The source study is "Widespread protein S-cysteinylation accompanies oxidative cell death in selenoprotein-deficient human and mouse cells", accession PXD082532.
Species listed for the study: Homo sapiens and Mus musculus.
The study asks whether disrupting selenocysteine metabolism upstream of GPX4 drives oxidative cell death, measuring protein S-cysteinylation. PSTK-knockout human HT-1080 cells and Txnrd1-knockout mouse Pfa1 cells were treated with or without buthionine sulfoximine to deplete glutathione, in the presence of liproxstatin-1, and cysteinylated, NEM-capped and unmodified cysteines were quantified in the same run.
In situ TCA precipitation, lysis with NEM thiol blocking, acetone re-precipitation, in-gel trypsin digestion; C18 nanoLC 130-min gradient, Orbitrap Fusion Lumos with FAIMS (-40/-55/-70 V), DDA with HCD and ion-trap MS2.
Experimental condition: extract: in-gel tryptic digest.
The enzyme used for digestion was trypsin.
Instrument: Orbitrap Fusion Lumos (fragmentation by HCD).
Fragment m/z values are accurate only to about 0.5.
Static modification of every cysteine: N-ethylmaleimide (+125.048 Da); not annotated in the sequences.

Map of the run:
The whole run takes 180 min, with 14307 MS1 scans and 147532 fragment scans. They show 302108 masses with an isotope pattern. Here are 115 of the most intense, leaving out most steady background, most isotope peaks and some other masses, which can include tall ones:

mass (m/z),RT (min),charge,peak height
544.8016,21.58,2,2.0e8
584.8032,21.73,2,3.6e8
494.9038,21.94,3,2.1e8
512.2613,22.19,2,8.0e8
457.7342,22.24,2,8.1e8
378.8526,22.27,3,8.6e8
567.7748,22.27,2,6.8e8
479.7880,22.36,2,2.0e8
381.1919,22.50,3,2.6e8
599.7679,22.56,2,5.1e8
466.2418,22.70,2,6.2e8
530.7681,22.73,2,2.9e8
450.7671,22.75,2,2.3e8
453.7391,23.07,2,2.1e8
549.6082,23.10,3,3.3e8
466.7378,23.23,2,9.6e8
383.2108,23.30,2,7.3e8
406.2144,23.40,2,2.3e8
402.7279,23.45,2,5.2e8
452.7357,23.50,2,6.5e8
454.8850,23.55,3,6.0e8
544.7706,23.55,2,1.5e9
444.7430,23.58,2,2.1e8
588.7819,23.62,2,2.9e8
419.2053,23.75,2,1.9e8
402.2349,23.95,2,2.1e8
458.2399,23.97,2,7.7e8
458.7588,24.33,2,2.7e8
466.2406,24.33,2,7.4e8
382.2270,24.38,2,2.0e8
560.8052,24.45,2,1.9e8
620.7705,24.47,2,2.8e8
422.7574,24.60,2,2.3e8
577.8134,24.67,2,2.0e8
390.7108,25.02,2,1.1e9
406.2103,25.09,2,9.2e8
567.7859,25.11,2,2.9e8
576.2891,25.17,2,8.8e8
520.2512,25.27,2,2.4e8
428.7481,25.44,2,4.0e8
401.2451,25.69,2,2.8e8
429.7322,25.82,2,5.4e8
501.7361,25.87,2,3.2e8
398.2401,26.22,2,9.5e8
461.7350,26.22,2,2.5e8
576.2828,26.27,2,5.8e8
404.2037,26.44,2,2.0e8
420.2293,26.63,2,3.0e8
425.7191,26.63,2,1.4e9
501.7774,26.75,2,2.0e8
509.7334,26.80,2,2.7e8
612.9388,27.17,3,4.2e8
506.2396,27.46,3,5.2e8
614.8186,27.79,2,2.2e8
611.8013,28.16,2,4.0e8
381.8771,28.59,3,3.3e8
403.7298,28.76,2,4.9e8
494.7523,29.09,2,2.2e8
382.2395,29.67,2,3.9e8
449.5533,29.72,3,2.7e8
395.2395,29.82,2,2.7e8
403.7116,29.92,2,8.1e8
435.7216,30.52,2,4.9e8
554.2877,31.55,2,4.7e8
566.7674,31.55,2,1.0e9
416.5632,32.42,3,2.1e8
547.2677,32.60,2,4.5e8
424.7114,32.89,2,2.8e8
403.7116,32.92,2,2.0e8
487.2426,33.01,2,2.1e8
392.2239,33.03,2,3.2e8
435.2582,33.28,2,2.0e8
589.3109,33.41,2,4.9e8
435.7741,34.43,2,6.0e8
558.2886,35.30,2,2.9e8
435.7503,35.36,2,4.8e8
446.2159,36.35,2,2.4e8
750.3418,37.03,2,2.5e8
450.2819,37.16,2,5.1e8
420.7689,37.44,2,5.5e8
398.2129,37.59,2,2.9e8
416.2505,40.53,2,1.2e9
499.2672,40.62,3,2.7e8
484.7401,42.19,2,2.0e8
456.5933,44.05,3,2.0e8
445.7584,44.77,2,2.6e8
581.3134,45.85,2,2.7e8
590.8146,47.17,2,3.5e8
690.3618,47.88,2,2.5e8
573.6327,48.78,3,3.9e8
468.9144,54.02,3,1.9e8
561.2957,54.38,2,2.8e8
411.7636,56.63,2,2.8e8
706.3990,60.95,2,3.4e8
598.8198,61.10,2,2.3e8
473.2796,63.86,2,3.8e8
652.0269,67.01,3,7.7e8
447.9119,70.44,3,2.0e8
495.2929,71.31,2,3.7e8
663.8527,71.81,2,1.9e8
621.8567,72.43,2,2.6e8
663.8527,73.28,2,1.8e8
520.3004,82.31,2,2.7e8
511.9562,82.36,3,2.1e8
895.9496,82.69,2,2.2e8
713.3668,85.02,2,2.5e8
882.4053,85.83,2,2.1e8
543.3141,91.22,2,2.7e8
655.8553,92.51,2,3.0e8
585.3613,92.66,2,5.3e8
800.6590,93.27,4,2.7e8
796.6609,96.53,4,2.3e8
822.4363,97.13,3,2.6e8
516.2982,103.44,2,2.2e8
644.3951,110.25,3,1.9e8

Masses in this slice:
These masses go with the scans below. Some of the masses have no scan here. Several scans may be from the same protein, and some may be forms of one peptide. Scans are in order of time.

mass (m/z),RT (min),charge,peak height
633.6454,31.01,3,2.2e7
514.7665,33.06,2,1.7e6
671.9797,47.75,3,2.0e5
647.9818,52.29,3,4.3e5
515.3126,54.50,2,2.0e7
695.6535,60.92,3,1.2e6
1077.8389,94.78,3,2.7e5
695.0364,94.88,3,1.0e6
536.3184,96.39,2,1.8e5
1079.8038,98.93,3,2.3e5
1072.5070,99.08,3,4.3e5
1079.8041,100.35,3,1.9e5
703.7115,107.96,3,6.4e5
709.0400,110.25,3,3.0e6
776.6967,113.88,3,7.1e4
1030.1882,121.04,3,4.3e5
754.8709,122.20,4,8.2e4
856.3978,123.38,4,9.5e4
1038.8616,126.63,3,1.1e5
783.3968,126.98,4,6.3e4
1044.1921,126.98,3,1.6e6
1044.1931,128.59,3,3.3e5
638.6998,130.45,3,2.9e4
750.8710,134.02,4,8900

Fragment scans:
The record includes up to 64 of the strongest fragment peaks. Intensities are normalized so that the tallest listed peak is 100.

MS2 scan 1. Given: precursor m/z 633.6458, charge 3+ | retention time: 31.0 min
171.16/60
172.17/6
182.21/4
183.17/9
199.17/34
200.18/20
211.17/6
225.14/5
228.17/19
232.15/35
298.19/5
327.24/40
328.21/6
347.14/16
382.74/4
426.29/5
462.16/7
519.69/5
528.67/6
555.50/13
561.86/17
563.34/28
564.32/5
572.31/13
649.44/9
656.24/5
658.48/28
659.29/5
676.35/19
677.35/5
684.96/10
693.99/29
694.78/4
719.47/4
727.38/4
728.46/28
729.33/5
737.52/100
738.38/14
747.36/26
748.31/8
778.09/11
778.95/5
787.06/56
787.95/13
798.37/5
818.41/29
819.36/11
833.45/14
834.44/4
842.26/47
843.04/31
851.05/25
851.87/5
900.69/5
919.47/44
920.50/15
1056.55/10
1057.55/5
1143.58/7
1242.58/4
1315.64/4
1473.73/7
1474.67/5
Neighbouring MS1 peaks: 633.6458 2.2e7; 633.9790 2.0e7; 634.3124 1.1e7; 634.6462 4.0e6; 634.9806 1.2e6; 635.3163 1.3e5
Sequence: VVQVSAGDSHTAALTDDGR
Est. probability: 0.99
Source protein: Regulator of chromosome condensation (RCC1, P18754, Homo sapiens)
Peak labels:
mz,ion
171.16,a2
199.17,b2
232.15,y2
327.24,b3
347.14,y3
426.29,b4
462.16,y4
528.67,y10^2
563.34,y5
564.32,y5 M+1
572.31,y11^2
649.44,y13-18^2
658.48,y13^2
676.35,y6
677.35,y6 M+1
684.96,y14-18^2
693.99,y14^2
719.47,b15^2
728.46,y15-18^2 or a8
737.52,y15^2
747.36,y7
748.31,y7 M+1
778.09,y16-18^2
787.06,y16^2
818.41,y8
819.36,y8 M+1
851.05,y17^2
900.69,y18^2
919.47,y9
920.50,y9 M+1
1056.55,y10
1057.55,y10 M+1
1143.58,y11
1315.64,y13
1473.73,y15
1474.67,y15 M+1

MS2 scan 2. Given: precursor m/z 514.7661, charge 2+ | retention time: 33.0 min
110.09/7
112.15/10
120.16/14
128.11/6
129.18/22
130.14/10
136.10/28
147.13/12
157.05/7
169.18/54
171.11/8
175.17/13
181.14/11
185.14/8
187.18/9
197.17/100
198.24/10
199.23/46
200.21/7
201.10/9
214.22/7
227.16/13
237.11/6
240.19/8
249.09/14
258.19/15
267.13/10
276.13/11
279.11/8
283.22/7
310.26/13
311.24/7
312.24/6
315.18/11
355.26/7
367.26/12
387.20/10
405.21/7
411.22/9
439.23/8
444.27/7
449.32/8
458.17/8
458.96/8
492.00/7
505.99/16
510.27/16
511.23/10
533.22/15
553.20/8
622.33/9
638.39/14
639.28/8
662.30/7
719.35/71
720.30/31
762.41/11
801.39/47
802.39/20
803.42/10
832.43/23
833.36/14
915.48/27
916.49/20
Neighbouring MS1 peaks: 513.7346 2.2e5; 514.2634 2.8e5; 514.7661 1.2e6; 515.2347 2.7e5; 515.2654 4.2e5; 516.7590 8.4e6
Sequence: [+26.0157]-LGLGEGAEEK
Est. probability: 0.75
Source protein: Regulator of chromosome condensation (RCC1, P18754, Homo sapiens), if the peptide is right
Peak labels:
mz,ion
112.15,a1
129.18,y1-18
147.13,y1
169.18,a2
197.17,b2
258.19,y2-18 or y5-18^2
267.13,y5^2
276.13,y2
310.26,b3
367.26,b4
387.20,y3-18
405.21,y3
505.99,p-18^2
533.22,y5
553.20,b6
662.30,y6
719.35,y7
720.30,y7 M+1
832.43,y8
833.36,y8 M+1

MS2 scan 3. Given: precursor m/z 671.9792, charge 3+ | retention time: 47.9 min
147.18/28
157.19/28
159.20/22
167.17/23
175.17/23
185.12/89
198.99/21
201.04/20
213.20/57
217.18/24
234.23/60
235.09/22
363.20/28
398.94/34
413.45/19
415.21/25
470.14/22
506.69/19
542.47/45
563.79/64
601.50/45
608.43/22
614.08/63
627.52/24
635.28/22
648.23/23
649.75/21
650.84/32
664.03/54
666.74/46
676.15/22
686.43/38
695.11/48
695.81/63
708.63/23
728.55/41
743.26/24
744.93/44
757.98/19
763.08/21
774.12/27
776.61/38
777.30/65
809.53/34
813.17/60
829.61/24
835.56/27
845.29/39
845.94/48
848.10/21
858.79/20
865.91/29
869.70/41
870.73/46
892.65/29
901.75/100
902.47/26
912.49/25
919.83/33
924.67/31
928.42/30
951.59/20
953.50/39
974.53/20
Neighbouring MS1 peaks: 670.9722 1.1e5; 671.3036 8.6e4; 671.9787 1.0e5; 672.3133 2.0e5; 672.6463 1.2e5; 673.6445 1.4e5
Sequence: [+42.0106]-AVIHYRDDETM[+15.9949]YVESK
Est. probability: 0.80
Source protein: Actin-related protein 2/3 complex subunit 2 (ARPC2, O15144, Homo sapiens), if the peptide is right
Peak labels:
mz,ion
147.18,y1
185.12,a2
213.20,b2
217.18,y2-17
234.23,y2
363.20,y3
415.21,b10^3
506.69,b8^2
563.79,y13^3
601.50,y14^3
695.11,y11^2 or b11^2
776.61,y12^2
777.30,b12^2
845.29,y13^2
901.75,y14^2

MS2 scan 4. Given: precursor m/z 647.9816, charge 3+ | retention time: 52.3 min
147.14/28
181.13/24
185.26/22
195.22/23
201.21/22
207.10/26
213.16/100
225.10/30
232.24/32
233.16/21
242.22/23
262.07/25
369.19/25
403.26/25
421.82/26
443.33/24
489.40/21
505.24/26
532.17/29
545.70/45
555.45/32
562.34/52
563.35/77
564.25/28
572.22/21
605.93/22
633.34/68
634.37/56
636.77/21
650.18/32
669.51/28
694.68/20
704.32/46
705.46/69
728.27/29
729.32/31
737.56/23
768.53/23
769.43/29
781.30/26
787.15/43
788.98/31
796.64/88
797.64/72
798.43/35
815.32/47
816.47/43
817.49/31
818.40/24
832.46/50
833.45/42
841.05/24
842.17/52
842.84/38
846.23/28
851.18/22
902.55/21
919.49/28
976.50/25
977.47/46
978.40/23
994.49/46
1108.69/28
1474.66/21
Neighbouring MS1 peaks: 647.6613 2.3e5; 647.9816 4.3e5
Against scan 1, this peptide measures about 43.01 Da heavier. The peaks in common include scan 1's y2, y5, y9, y11^2, y15^2, y16^2 and y17^2. Moved by the same mass: that scan's b2 to 242.22.
Sequence: [+43.0058]-VVQVSAGDSHTAALTDDGR
Est. probability: 0.80
Source protein: Regulator of chromosome condensation (RCC1, P18754, Homo sapiens), if the peptide is right
Peak labels:
mz,ion
232.24,y2
242.22,b2
563.35,y5
564.25,y5 M+1
572.22,y11^2
737.56,y15^2
781.30,b8-18
787.15,y16^2
851.18,y17^2
919.49,y9

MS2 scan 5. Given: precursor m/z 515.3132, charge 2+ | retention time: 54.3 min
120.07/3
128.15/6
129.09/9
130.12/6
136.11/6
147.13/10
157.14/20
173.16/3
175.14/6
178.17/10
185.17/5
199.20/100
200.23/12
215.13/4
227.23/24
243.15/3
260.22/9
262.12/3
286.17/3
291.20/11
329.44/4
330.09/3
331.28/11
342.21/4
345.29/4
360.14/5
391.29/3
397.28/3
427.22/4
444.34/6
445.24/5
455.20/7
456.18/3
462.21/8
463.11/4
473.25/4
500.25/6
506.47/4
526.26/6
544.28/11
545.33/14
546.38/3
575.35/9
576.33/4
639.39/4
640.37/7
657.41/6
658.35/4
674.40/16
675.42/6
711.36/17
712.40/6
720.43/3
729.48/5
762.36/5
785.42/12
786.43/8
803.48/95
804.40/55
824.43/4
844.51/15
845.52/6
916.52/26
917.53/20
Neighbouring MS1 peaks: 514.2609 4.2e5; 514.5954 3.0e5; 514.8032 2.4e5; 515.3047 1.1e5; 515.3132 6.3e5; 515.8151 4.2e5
Sequence: IIEETLALK
Est. probability: 0.99
Source protein: Actin-related protein 2/3 complex subunit 2 (ARPC2, O15144, Homo sapiens)
Peak labels:
mz,ion
129.09,y1-18
147.13,y1
199.20,a2
227.23,b2
243.15,y2-17
260.22,y2
331.28,y3
444.34,y4
545.33,y5
546.38,y5 M+1
657.41,y6-17
674.40,y6
675.42,y6 M+1
785.42,y7-18
803.48,y7
804.40,y7 M+1
916.52,y8

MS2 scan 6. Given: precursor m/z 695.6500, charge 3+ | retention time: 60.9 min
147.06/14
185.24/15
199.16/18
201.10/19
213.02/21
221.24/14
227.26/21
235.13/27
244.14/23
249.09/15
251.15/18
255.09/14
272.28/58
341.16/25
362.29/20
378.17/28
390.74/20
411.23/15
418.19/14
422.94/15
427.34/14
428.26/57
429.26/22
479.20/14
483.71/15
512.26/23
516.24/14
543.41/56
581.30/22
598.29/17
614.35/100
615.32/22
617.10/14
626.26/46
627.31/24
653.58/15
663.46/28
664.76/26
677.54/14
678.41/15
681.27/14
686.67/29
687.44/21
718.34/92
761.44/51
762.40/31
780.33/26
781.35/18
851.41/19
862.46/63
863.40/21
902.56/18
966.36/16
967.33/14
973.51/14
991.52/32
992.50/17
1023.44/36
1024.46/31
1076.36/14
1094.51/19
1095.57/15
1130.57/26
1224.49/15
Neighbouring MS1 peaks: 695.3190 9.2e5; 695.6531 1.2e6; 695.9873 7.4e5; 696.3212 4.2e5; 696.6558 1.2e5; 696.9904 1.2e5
Sequence: HLCEPGADGSETFADGVPR isolated at M+2
Est. probability: 0.99
Source protein: Chromodomain-helicase-DNA-binding protein 3 (CHD3, Q12873, Homo sapiens)
Peak labels:
mz,ion
251.15,b2
272.28,y2
411.23,y4-17
428.26,y4
429.26,y4 M+1
479.20,b3
543.41,y5
614.35,y6
615.32,y6 M+1
626.26,y12^2
761.44,y7
862.46,y8
863.40,y8 M+1
973.51,y18^2 or y9-18
991.52,y9
992.50,y9 M+1

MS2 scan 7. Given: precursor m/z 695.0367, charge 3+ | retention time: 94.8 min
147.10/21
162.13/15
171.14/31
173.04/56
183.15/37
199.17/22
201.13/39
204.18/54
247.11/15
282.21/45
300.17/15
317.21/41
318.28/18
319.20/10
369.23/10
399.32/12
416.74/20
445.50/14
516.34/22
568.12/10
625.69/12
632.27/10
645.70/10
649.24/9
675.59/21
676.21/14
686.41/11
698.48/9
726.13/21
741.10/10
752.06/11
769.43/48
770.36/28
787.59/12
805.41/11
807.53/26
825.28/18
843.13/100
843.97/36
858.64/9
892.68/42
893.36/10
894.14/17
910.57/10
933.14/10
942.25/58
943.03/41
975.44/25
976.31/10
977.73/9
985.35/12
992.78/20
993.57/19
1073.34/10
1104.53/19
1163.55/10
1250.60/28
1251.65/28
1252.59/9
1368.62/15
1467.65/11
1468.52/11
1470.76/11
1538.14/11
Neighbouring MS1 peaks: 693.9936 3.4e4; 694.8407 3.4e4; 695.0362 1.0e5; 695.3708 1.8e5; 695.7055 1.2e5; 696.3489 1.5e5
Sequence: VTVVFSTVFKDDDDVVIGK
Est. probability: 0.99
Source protein: Actin-related protein 2/3 complex subunit 2 (ARPC2, O15144, Homo sapiens)
Peak labels:
mz,ion
147.10,y1
173.04,a2
183.15,b2-18
201.13,b2
204.18,y2
282.21,b3-18
300.17,b3
317.21,y3
399.32,b4
625.69,y11^2
675.59,y12^2
726.13,y13^2
769.43,y14^2
843.13,y15^2
892.68,y16^2
933.14,y17-18^2
942.25,y17^2
975.44,y9
976.31,y9 M+1
992.78,y18^2
1250.60,y11
1251.65,y11 M+1

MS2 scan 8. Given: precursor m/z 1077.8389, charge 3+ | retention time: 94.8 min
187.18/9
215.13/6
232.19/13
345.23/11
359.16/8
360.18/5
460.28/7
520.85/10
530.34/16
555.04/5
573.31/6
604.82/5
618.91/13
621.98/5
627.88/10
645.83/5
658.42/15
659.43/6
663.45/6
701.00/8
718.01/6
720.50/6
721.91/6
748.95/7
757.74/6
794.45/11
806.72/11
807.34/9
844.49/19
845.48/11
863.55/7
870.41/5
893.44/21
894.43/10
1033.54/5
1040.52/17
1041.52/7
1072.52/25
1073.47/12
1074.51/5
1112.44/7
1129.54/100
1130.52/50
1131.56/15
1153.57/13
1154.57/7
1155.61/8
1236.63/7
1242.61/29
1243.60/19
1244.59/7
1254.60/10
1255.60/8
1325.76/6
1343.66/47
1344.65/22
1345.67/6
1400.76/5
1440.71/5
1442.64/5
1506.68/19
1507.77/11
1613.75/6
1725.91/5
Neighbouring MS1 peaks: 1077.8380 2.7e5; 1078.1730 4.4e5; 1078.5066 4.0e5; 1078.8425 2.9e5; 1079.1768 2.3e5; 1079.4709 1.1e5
Sequence: VASGNDHLVM[+15.9949]LTADGDLYTLGCGEQGQLGR
Est. probability: 0.99
Source protein: Regulator of chromosome condensation (RCC1, P18754, Homo sapiens)
Peak labels:
mz,ion
232.19,y2
345.23,y3
520.85,b10^2
530.34,y5
618.91,b12-18^2
621.98,y11^2
627.88,b12^2
658.42,y6
659.43,y6 M+1
794.45,b8
806.72,b16^2
844.49,y8
845.48,y8 M+1
863.55,b17^2
893.44,b9
894.43,b9 M+1
1040.52,b10
1041.52,b10 M+1
1072.52,y9
1073.47,y9 M+1
1112.44,y10-17
1129.54,y10
1130.52,y10 M+1
1153.57,b11
1154.57,b11 M+1
1236.63,b12-18
1242.61,y11
1243.60,y11 M+1
1254.60,b12
1255.60,b12 M+1
1343.66,y12
1440.71,b14
1506.68,y13
1507.77,y13 M+1
1725.91,b17

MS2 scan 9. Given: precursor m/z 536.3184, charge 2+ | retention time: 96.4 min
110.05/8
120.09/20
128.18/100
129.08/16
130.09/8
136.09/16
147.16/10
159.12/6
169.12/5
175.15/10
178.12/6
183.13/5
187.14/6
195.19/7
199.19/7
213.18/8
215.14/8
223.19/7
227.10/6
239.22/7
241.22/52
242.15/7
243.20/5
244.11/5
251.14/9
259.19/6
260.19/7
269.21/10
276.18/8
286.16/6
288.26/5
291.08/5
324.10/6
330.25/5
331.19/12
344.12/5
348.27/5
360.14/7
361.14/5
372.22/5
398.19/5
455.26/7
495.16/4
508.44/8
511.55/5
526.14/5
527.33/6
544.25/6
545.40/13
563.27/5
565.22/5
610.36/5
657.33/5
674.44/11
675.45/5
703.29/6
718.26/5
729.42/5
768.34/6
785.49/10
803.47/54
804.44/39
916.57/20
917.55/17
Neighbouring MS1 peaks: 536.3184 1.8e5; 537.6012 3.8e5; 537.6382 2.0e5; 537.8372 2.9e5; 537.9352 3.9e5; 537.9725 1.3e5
Compared with scan 5, this peptide measures about 42.01 Da heavier. Recurring here: scan 5's y1, y2, y3, y5, y6, y7 and y8. Moved by the same mass: scan 5's b2 to 269.21.
Sequence: [+42.0106]-IIEETLALK
Est. probability: 0.85
Source protein: Actin-related protein 2/3 complex subunit 2 (ARPC2, O15144, Homo sapiens)
Peak labels:
mz,ion
128.18,a1
147.16,y1
241.22,a2
251.14,b2-18
260.19,y2
269.21,b2
331.19,y3
398.19,b3
545.40,y5
610.36,b5-18
674.44,y6
675.45,y6 M+1
785.49,y7-18
803.47,y7
916.57,y8

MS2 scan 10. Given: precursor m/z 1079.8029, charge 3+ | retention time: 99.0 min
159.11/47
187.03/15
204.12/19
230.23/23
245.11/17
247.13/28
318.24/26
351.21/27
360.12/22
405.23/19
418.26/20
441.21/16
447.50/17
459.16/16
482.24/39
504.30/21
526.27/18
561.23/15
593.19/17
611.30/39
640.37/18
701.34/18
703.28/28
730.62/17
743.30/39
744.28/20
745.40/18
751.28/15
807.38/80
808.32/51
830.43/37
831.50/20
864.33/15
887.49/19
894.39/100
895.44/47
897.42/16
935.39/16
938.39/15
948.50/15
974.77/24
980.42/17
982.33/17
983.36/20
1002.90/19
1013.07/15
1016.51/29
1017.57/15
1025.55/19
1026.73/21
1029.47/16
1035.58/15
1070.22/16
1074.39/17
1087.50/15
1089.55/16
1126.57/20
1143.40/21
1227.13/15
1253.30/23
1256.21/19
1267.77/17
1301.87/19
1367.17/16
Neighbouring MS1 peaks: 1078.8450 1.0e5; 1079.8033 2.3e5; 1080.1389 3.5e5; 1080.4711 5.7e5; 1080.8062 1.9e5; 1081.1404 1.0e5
Sequence: VFAWGM[+15.9949]GTNYQLGTGQDEDAWSPVEMM[+15.9949]GK
Est. probability: 0.85
Alternatives: VFAWGM[+15.9949]GTNYQLGTGQDEDAWSPVEM[+15.9949]MGK [0.05]
The doubt is over which residue is modified.
Source protein: Regulator of chromosome condensation (RCC1, P18754, Homo sapiens)
Peak labels, taking the likeliest candidate:
mz,ion
159.11,imm. W
204.12,y2
247.13,b2
318.24,b3
351.21,y3
482.24,y4
504.30,b4
561.23,b5
611.30,y5
807.38,y7
808.32,y7 M+1
864.33,b16^2
894.39,y8
895.44,y8 M+1
980.42,b9
1143.40,b10

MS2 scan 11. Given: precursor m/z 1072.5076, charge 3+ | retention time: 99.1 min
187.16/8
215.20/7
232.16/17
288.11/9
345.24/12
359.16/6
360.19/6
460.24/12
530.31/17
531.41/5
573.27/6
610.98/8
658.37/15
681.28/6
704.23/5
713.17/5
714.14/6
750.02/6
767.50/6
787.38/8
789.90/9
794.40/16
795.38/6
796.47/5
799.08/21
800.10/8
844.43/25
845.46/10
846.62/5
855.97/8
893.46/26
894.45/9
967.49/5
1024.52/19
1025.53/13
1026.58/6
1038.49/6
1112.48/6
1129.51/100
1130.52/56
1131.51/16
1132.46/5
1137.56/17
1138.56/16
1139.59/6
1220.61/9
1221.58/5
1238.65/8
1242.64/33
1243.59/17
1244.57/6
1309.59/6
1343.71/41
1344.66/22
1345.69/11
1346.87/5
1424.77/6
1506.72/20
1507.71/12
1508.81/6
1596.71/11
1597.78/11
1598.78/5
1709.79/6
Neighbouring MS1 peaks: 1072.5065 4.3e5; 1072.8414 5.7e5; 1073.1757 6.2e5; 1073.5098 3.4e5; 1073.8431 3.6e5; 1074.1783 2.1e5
Against scan 8, this peptide measures about 15.99 Da lighter. The peaks in common include scan 8's y2, y3, y5, y6, y8, y10, y11 and y13. Moved by the same mass, divided by the ion's charge: that scan's b10 to 1024.52, b11 to 1137.56, b12 to 1238.65, b14 to 1424.77, b16^2 to 799.08.
Sequence: VASGNDHLVMLTADGDLYTLGCGEQGQLGR
Est. probability: 0.99
Source protein: Regulator of chromosome condensation (RCC1, P18754, Homo sapiens)
Peak labels:
mz,ion
232.16,y2
345.24,y3
530.31,y5
531.41,y5 M+1
610.98,b12-18^2
658.37,y6
681.28,b7
787.38,y7
789.90,b16-18^2
794.40,b8
795.38,b8 M+1
799.08,b16^2
844.43,y8
845.46,y8 M+1
893.46,b9
894.45,b9 M+1
1024.52,b10
1025.53,b10 M+1
1112.48,y10-17
1129.51,y10
1130.52,y10 M+1
1137.56,b11
1220.61,b12-18
1238.65,b12
1242.64,y11
1243.59,y11 M+1
1309.59,b13
1343.71,y12 or b25^2
1424.77,b14
1506.72,y13
1507.71,y13 M+1
1596.71,b16
1597.78,b16 M+1
1709.79,b17

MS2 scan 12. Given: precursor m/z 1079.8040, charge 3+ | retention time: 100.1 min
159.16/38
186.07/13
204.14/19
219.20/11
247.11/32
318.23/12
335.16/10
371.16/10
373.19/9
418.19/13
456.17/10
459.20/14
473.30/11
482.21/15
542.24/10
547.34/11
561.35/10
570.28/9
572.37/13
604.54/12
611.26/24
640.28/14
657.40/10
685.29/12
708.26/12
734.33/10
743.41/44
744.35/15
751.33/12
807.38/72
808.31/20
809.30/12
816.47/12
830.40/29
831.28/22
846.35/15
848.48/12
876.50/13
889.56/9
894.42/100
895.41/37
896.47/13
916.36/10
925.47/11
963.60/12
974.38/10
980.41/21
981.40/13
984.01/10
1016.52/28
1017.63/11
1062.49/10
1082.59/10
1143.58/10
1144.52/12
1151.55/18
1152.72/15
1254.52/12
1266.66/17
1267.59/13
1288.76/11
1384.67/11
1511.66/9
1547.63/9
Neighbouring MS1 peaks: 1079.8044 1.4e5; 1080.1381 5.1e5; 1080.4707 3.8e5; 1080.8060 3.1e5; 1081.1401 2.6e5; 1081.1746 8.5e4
Same precursor as scan 10. A modification may sit on another residue here, which would move the fragments between the two sites. The peaks in common include scan 10's b5, b9, b10, y2, y4, y5, y7 and y8.
Sequence: VFAWGM[+15.9949]GTNYQLGTGQDEDAWSPVEM[+15.9949]MGK
Est. probability: 0.90
Alternatives: VFAWGM[+15.9949]GTNYQLGTGQDEDAWSPVEMM[+15.9949]GK [0.10]
The doubt is over which residue is modified.
Source protein: Regulator of chromosome condensation (RCC1, P18754, Homo sapiens)
Peak labels, taking the likeliest candidate:
mz,ion
159.16,imm. W
186.07,y2-18
204.14,y2
219.20,a2
247.11,b2
318.23,b3
335.16,y3
482.21,y4
561.35,b5
611.26,y5
708.26,b6
807.38,y7
808.31,y7 M+1
848.48,y15^2
894.42,y8
895.41,y8 M+1
980.41,b9
981.40,b9 M+1
984.01,y18^2
1062.49,y9-18
1143.58,b10
1151.55,y10
1152.72,y10 M+1
1254.52,b11-17
1266.66,y11
1267.59,y11 M+1
1384.67,b12

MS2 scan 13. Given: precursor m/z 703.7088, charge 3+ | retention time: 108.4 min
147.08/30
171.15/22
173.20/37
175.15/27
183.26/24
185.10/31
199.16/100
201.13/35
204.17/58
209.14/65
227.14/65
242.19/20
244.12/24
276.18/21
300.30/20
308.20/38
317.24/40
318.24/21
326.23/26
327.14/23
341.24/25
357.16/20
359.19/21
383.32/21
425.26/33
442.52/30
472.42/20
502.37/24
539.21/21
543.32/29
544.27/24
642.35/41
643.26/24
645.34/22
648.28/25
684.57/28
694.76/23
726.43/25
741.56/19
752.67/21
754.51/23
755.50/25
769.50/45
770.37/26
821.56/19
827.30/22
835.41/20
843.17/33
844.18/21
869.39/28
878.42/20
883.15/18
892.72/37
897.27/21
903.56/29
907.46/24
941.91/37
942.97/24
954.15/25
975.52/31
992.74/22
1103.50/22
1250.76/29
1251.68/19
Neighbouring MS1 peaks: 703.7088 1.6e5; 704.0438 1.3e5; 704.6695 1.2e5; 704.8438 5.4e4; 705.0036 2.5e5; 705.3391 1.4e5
Relative to scan 7, this peptide measures about 26.02 Da heavier. Shared peaks include scan 7's y3, y9, y11, y14^2, y15^2, y16^2, y17^2 and y18^2. Moved by the same mass: scan 7's b2 to 227.14, b3 to 326.23, b4 to 425.26.
Sequence: [+26.0157]-VTVVFSTVFKDDDDVVIGK
Est. probability: 0.80
Source protein: Actin-related protein 2/3 complex subunit 2 (ARPC2, O15144, Homo sapiens), if the peptide is right
Peak labels:
mz,ion
147.08,y1
199.16,a2
204.17,y2
209.14,b2-18 or y4^2
227.14,b2
308.20,b3-18
317.24,y3
326.23,b3
425.26,b4
543.32,y10-18^2
769.50,y14^2
843.17,y15^2
892.72,y16^2
897.27,b16^2
941.91,y17^2
975.52,y9
992.74,y18^2
1103.50,y10
1250.76,y11
1251.68,y11 M+1

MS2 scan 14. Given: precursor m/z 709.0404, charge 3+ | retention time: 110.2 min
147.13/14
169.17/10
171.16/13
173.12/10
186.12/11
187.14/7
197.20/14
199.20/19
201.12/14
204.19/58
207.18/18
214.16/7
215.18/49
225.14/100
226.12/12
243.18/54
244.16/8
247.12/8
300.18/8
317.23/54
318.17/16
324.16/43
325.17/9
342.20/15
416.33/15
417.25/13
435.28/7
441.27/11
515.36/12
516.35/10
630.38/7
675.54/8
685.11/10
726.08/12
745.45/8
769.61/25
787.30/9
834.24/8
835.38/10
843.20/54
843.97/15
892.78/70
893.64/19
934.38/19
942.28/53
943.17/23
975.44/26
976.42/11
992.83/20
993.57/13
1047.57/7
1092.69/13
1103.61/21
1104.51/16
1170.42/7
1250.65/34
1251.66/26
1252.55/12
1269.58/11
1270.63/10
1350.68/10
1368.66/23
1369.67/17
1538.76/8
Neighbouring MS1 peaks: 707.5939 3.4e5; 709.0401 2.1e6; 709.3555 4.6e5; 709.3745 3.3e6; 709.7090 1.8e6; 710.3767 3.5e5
Relative to scan 7, this peptide measures about 42.01 Da heavier. Recurring here: that scan's y9, y11, y13^2, y14^2, y15^2, y16^2, y17^2 and y18^2. Moved by the same mass: that scan's b2 to 243.18, b3 to 342.20, b4 to 441.27.
Sequence: [+42.0106]-VTVVFSTVFKDDDDVVIGK
Est. probability: 0.80
Source protein: Actin-related protein 2/3 complex subunit 2 (ARPC2, O15144, Homo sapiens), if the peptide is right
Peak labels:
mz,ion
147.13,y1
186.12,y2-18
204.19,y2
215.18,a2
225.14,b2-18
243.18,b2
300.18,y3-17
317.23,y3
324.16,b3-18
342.20,b3
416.33,y4
441.27,b4
515.36,y5
630.38,y6
726.08,y13^2
745.45,y7
769.61,y14^2
843.20,y15^2
892.78,y16^2
942.28,y17^2
975.44,y9
976.42,y9 M+1
992.83,y18^2
1103.61,y10
1104.51,y10 M+1
1250.65,y11
1251.66,y11 M+1

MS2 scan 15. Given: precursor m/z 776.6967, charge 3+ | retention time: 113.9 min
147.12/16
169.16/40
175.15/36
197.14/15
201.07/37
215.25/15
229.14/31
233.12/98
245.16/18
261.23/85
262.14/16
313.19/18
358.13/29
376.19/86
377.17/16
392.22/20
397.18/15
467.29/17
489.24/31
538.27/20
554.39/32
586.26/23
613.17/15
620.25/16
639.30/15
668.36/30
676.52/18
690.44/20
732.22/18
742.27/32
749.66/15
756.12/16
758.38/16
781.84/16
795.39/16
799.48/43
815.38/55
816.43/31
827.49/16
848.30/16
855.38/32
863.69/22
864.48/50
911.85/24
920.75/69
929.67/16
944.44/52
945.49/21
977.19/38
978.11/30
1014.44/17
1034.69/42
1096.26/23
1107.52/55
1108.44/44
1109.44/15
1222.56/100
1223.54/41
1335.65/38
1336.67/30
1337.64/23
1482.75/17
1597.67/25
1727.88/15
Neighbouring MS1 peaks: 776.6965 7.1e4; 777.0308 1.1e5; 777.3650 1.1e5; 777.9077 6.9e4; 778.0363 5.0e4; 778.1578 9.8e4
Sequence: M[+15.9949]LDLLEDFLDYEGYKYER
Est. probability: 0.99
Source protein: Chromodomain-helicase-DNA-binding protein 3 (CHD3, Q12873, Homo sapiens)
Peak labels:
mz,ion
175.15,y1
233.12,a2
245.16,b4^2
261.23,b2
358.13,b3-18
376.19,b3
377.17,b3 M+1
467.29,y3
489.24,b4
668.36,y10^2
742.27,y11^2
758.38,y5
799.48,y12^2
815.38,y6
816.43,y6 M+1
863.69,y13^2
920.75,y14^2
944.44,y7
945.49,y7 M+1
977.19,y15^2
1034.69,y16^2
1107.52,y8
1108.44,y8 M+1
1222.56,y9
1223.54,y9 M+1
1335.65,y10
1336.67,y10 M+1
1482.75,y11
1597.67,y12

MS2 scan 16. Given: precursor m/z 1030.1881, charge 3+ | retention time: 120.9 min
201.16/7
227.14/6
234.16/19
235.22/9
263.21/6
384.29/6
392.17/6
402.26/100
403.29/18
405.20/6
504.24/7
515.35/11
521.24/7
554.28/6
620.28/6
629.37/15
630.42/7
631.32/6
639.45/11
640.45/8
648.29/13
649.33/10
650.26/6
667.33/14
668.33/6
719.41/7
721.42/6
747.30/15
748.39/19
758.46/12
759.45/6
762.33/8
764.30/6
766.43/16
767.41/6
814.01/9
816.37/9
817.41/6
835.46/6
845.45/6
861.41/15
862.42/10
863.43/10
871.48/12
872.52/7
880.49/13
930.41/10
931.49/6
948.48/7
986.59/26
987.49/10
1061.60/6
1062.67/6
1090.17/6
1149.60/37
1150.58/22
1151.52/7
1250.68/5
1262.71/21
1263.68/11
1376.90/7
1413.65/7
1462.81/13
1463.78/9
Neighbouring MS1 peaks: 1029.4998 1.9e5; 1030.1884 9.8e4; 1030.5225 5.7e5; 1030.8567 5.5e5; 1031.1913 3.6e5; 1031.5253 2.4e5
Sequence: VYGSFLVNPESGYNVSLLYDLENLPASK
Est. probability: 0.99
Source protein: Actin-related protein 2/3 complex subunit 2 (ARPC2, O15144, Homo sapiens)
Peak labels:
mz,ion
234.16,y2
263.21,b2
384.29,y4-18
402.26,y4
403.29,y4 M+1
515.35,y5
554.28,b5
629.37,y6
630.42,y6 M+1
639.45,a6
667.33,b6
668.33,b6 M+1
748.39,b7-18
758.46,y7
759.45,y7 M+1
764.30,b14^2
766.43,b7
767.41,b7 M+1
814.01,b15^2
871.48,y8
872.52,y8 M+1
880.49,b8
948.48,y17^2
986.59,y9
987.49,y9 M+1
1149.60,y10
1150.58,y10 M+1
1250.68,b12
1262.71,y11
1263.68,y11 M+1
1413.65,b13
1462.81,y13
1463.78,y13 M+1

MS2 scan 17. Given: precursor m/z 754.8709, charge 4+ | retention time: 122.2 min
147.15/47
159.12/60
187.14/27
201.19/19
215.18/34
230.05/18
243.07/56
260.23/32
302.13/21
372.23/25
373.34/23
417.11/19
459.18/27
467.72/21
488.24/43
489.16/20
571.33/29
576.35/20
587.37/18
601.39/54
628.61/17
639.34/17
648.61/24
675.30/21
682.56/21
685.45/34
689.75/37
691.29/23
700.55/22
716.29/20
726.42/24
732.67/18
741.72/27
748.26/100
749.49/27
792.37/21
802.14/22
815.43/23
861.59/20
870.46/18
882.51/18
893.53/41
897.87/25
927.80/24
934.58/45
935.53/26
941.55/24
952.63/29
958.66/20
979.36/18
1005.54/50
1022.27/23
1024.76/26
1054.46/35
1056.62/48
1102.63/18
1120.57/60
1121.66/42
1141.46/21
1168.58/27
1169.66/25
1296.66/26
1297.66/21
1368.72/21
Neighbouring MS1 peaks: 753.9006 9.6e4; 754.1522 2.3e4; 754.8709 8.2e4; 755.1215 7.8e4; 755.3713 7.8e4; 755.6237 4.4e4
Sequence: LEEASLLHQFQADADDIDAWM[+15.9949]LDILK
Est. probability: 0.99
Source protein: Spectrin beta chain, non-erythrocytic 1 (SPTBN1, Q01082, Homo sapiens)
Peak labels:
mz,ion
147.15,y1
159.12,imm. W
187.14,y3^2
215.18,a2
243.07,b2
260.23,y2
372.23,b3
467.72,y7^2
488.24,y4
601.39,y5
741.72,b13^2
748.26,y6
792.37,y20^3
882.51,y23^3
893.53,b8
934.58,y7
935.53,y7 M+1
1005.54,y8
1102.63,y9-18
1120.57,y9
1121.66,y9 M+1
1168.58,b10
1169.66,b10 M+1
1296.66,b11
1297.66,b11 M+1

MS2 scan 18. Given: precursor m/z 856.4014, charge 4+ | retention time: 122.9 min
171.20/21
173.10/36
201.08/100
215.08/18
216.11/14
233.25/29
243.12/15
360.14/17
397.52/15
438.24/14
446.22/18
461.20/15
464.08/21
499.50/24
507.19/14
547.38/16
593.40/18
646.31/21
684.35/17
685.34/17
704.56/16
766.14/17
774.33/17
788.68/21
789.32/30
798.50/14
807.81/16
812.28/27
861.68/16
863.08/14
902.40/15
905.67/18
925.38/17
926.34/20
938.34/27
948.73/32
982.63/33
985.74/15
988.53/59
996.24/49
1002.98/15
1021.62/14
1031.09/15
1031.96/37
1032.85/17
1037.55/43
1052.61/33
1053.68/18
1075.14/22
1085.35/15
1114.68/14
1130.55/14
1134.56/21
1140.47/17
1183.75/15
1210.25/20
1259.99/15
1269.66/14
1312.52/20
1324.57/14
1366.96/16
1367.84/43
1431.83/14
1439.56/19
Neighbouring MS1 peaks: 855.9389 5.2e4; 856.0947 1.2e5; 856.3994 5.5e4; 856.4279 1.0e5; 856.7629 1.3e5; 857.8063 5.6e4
Sequence: AELFTQSCADLDKWLHGLESQIQSDDYGK
Est. probability: 0.99
Source protein: Spectrin beta chain, non-erythrocytic 1 (SPTBN1, Q01082, Homo sapiens)
Peak labels:
mz,ion
173.10,a2
201.08,b2
461.20,b4
464.08,y4-18
684.35,y6
774.33,b13^2
789.32,y14^2
812.28,y7
925.38,y8
938.34,y16^2
988.53,y25^3 or b8-17
1002.98,y17^2
1037.55,y26^3
1075.14,y27^3
1140.47,y10
1269.66,y11
1366.96,y23^2
1439.56,y13

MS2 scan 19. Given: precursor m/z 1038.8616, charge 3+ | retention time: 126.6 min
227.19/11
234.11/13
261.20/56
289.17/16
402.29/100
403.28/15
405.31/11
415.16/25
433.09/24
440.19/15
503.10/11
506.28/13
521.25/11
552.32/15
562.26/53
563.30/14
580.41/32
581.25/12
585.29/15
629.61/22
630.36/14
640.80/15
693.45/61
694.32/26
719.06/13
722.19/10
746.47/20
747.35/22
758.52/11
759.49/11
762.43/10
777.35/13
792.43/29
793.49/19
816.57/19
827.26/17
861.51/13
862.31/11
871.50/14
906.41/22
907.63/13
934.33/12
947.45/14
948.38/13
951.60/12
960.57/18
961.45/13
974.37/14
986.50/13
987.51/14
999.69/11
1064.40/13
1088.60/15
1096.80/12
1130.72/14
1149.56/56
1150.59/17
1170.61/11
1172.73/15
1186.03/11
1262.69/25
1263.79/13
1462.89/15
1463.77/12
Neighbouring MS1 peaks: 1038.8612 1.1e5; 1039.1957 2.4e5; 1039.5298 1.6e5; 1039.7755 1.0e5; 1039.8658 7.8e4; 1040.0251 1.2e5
Relative to scan 16, the neutral mass is about 26.02 Da heavier. The peaks in common include scan 16's y2, y4, y7, y8, y9, y10, y11 and y13. Moved by the same mass: scan 16's b2 to 289.17, b5 to 580.41, b6 to 693.45, b7 to 792.43, b8 to 906.41.
Sequence: [+26.0157]-VYGSFLVNPESGYNVSLLYDLENLPASK
Est. probability: 0.90
Source protein: Actin-related protein 2/3 complex subunit 2 (ARPC2, O15144, Homo sapiens)
Peak labels:
mz,ion
234.11,y2
261.20,a2
289.17,b2
402.29,y4
403.28,y4 M+1
415.16,b4-18
433.09,b4
552.32,a5
562.26,b5-18
563.30,b5-18 M+1
580.41,b5
581.25,b5 M+1
693.45,b6
694.32,b6 M+1
758.52,y7
777.35,b14^2
792.43,b7
793.49,b7 M+1
827.26,b15^2
861.51,b16-18^2
871.50,y8
906.41,b8
986.50,y9
1149.56,y10
1150.59,y10 M+1
1262.69,y11
1263.79,y11 M+1
1462.89,y13
1463.77,y13 M+1

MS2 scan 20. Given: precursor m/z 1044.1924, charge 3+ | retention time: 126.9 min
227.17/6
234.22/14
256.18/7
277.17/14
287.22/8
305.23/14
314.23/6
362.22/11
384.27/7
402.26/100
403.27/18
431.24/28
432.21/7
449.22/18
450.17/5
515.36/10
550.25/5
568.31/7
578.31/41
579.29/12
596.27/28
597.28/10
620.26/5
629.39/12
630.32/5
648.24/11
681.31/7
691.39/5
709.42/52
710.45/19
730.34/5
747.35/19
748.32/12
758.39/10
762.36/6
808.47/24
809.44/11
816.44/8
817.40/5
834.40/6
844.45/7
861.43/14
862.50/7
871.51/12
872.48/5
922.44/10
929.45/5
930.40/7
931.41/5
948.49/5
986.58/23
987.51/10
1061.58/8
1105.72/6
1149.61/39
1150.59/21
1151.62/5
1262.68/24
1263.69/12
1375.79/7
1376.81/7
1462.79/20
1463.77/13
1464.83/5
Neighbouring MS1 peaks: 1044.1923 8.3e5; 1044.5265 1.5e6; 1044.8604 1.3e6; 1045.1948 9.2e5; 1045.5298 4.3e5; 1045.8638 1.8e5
Against scan 16, the neutral mass is about 42.01 Da heavier. Shared peaks include that scan's y6, y7, y8, y9, y10, y11, y13 and y17^2. Shifted by that mass: that scan's b5 to 596.27, b6 to 709.42, b7 to 808.47, b8 to 922.44.
Sequence: [+42.0106]-VYGSFLVNPESGYNVSLLYDLENLPASK
Est. probability: 0.90
Source protein: Actin-related protein 2/3 complex subunit 2 (ARPC2, O15144, Homo sapiens)
Peak labels:
mz,ion
234.22,y2
277.17,a2
287.22,y3-18 or b2-18
305.23,y3 or b2
362.22,b3
384.27,y4-18
402.26,y4
403.27,y4 M+1
431.24,b4-18
432.21,b4-18 M+1
449.22,b4
450.17,b4 M+1
515.36,y5
568.31,a5
578.31,b5-18
579.29,b5-18 M+1
596.27,b5
597.28,b5 M+1
629.39,y6
630.32,y6 M+1
691.39,b6-18
709.42,b6
710.45,b6 M+1
758.39,y7
808.47,b7
809.44,b7 M+1
871.51,y8
872.48,y8 M+1
922.44,b8
948.49,y17^2
986.58,y9
987.51,y9 M+1
1149.61,y10
1150.59,y10 M+1
1262.68,y11
1263.69,y11 M+1
1375.79,y12
1376.81,y12 M+1
1462.79,y13
1463.77,y13 M+1

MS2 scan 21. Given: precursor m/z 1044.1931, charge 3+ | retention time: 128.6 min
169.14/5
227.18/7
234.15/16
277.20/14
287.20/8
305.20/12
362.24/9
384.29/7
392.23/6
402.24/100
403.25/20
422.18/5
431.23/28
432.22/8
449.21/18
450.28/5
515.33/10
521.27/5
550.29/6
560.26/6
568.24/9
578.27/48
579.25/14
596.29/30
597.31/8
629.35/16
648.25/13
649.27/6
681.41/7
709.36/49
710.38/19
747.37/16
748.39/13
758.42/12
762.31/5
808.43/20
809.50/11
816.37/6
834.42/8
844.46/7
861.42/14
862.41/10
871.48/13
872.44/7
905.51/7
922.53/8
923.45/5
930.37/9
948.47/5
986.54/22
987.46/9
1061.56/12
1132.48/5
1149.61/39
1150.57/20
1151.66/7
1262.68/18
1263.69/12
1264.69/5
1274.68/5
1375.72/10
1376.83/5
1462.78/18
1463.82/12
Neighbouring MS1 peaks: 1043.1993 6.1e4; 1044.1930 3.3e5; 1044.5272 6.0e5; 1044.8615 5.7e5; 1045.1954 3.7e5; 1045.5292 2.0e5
The same precursor as scan 20, but 2 min later. Shared peaks include that scan's y7, y8, y9, y10, y11, y12, y13 and y17^2.
Sequence: [+42.0106]-VYGSFLVNPESGYNVSLLYDLENLPASK
Est. probability: 0.90
Source protein: Actin-related protein 2/3 complex subunit 2 (ARPC2, O15144, Homo sapiens)
Peak labels:
mz,ion
234.15,y2
277.20,a2
305.20,y3 or b2
362.24,b3
384.29,y4-18
402.24,y4
403.25,y4 M+1
431.23,b4-18
432.22,b4-18 M+1
449.21,b4
450.28,b4 M+1
515.33,y5
568.24,a5
578.27,b5-18
579.25,b5-18 M+1
596.29,b5
597.31,b5 M+1
629.35,y6
681.41,a6
709.36,b6
710.38,b6 M+1
758.42,y7
808.43,b7
809.50,b7 M+1
871.48,y8
872.44,y8 M+1
905.51,b8-17
922.53,b8
923.45,b8 M+1
948.47,y17^2
986.54,y9
987.46,y9 M+1
1132.48,y10-17
1149.61,y10
1150.57,y10 M+1
1262.68,y11
1263.69,y11 M+1
1274.68,b12-18
1375.72,y12
1376.83,y12 M+1
1462.78,y13
1463.82,y13 M+1

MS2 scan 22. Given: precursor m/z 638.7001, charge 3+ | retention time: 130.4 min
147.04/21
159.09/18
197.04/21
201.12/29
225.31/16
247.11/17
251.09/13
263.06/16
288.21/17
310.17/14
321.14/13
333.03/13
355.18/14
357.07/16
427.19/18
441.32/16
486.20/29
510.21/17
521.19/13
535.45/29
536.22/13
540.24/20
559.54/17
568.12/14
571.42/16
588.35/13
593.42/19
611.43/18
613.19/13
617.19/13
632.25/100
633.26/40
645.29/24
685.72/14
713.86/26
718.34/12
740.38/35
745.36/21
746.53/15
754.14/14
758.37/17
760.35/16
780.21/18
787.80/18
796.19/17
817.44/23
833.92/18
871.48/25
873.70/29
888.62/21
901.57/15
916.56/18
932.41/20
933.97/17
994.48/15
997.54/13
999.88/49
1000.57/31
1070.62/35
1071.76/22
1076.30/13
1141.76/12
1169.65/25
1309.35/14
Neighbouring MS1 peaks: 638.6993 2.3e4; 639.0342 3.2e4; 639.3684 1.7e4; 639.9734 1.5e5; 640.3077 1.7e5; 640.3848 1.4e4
Sequence: [-17.0265]-QILAVHLLQAVLPSWDK
Est. probability: 0.99
Source protein: E3 ubiquitin-protein ligase HERC2 (HERC2, O95714, Homo sapiens) (or a close relative)
Peak labels:
mz,ion
147.04,y1
159.09,imm. W
197.04,a2
310.17,a3
321.14,b3-17
427.19,b8-18^2
632.25,y5
633.26,y5 M+1
645.29,b6
740.38,b7-18
745.36,y6
758.37,b7
871.48,b8
1070.62,b10
1071.76,b10 M+1
1169.65,b11

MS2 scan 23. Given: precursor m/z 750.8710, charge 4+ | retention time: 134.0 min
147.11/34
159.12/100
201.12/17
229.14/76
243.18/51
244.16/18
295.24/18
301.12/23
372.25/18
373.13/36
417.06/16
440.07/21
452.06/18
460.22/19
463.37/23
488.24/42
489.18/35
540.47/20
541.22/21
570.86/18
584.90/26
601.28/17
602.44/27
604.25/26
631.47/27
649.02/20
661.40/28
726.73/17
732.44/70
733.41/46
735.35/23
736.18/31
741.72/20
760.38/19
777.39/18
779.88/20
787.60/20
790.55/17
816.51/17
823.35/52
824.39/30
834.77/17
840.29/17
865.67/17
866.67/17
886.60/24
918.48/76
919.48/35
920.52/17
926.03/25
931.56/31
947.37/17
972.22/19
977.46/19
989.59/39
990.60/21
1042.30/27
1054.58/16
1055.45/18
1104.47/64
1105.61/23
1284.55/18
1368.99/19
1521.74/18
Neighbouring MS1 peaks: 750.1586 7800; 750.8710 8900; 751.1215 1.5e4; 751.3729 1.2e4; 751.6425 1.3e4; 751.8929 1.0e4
Against scan 17, the neutral mass is about 16.00 Da lighter. Recurring here: scan 17's b2, b3, b13^2, y1, y4 and y5. Shifted by that mass: that scan's y6 to 732.44, y7 to 918.48, y8 to 989.59, y9 to 1104.47.
Sequence: LEEASLLHQFQADADDIDAWMLDILK
Est. probability: 0.99
Source protein: Spectrin beta chain, non-erythrocytic 1 (SPTBN1, Q01082, Homo sapiens)
Peak labels:
mz,ion
147.11,y1
159.12,imm. W
243.18,b2
372.25,b3
373.13,y3
488.24,y4
584.90,b10^2
601.28,y5
649.02,b11^2
732.44,y6
741.72,b13^2
777.39,b14^2
834.77,b15^2
918.48,y7
919.48,y7 M+1
989.59,y8
1042.30,b19^2
1054.58,y18^2
1104.47,y9
1105.61,y9 M+1

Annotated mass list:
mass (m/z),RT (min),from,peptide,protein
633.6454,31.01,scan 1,VVQVSAGDSHTAALTDDGR,RCC1
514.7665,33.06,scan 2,[+26.0157]-LGLGEGAEEK (uncertain),"RCC1, if the peptide is right"
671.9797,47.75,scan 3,[+42.0106]-AVIHYRDDETM[+15.9949]YVESK (uncertain),"ARPC2, if the peptide is right"
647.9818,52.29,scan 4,[+43.0058]-VVQVSAGDSHTAALTDDGR (uncertain),"RCC1, if the peptide is right"
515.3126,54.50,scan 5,IIEETLALK,ARPC2
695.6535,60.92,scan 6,HLCEPGADGSETFADGVPR isolated at M+2,CHD3
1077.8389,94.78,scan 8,VASGNDHLVM[+15.9949]LTADGDLYTLGCGEQGQLGR,RCC1
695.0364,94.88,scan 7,VTVVFSTVFKDDDDVVIGK,ARPC2
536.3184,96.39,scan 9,[+42.0106]-IIEETLALK,ARPC2
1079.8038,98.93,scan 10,VFAWGM[+15.9949]GTNYQLGTGQDEDAWSPVEMM[+15.9949]GK (site uncertain),RCC1
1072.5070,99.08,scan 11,VASGNDHLVMLTADGDLYTLGCGEQGQLGR,RCC1
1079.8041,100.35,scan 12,VFAWGM[+15.9949]GTNYQLGTGQDEDAWSPVEM[+15.9949]MGK (site uncertain),RCC1
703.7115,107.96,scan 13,[+26.0157]-VTVVFSTVFKDDDDVVIGK (uncertain),"ARPC2, if the peptide is right"
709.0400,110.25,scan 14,[+42.0106]-VTVVFSTVFKDDDDVVIGK (uncertain),"ARPC2, if the peptide is right"
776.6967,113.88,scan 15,M[+15.9949]LDLLEDFLDYEGYKYER,CHD3
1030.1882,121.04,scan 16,VYGSFLVNPESGYNVSLLYDLENLPASK,ARPC2
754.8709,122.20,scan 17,LEEASLLHQFQADADDIDAWM[+15.9949]LDILK,SPTBN1
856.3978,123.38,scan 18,AELFTQSCADLDKWLHGLESQIQSDDYGK,SPTBN1
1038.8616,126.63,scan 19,[+26.0157]-VYGSFLVNPESGYNVSLLYDLENLPASK,ARPC2
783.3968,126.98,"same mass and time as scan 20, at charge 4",[+42.0106]-VYGSFLVNPESGYNVSLLYDLENLPASK,ARPC2
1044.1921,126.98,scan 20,[+42.0106]-VYGSFLVNPESGYNVSLLYDLENLPASK,ARPC2
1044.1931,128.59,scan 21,[+42.0106]-VYGSFLVNPESGYNVSLLYDLENLPASK,ARPC2
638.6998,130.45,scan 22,[-17.0265]-QILAVHLLQAVLPSWDK,HERC2 (or a close relative)
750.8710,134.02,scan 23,LEEASLLHQFQADADDIDAWMLDILK,SPTBN1

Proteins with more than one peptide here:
- Scans 1, 8, 10, 11 and 12: 3 peptides of Regulator of chromosome condensation (RCC1, P18754, Homo sapiens). These scans cover residues 121-139, 177-206 and 366-394 of its 421 residues. Scans 2 and 4 may belong here too.
- Scans 5, 7, 9, 16, 19, 20 and 21: 3 peptides of Actin-related protein 2/3 complex subunit 2 (ARPC2, O15144, Homo sapiens). These scans cover residues 10-18, 79-106 and 161-179 of its 300 residues. Scans 3, 13 and 14 may belong here too.
- Scans 6 and 15: 2 peptides of Chromodomain-helicase-DNA-binding protein 3 (CHD3, Q12873, Homo sapiens). These scans cover residues 1088-1105 and 1462-1480 of its 2000 residues.
- Scans 17, 18 and 23: 2 peptides of Spectrin beta chain, non-erythrocytic 1 (SPTBN1, Q01082, Homo sapiens). These scans cover residues 740-765 and 1382-1410 of its 2364 residues.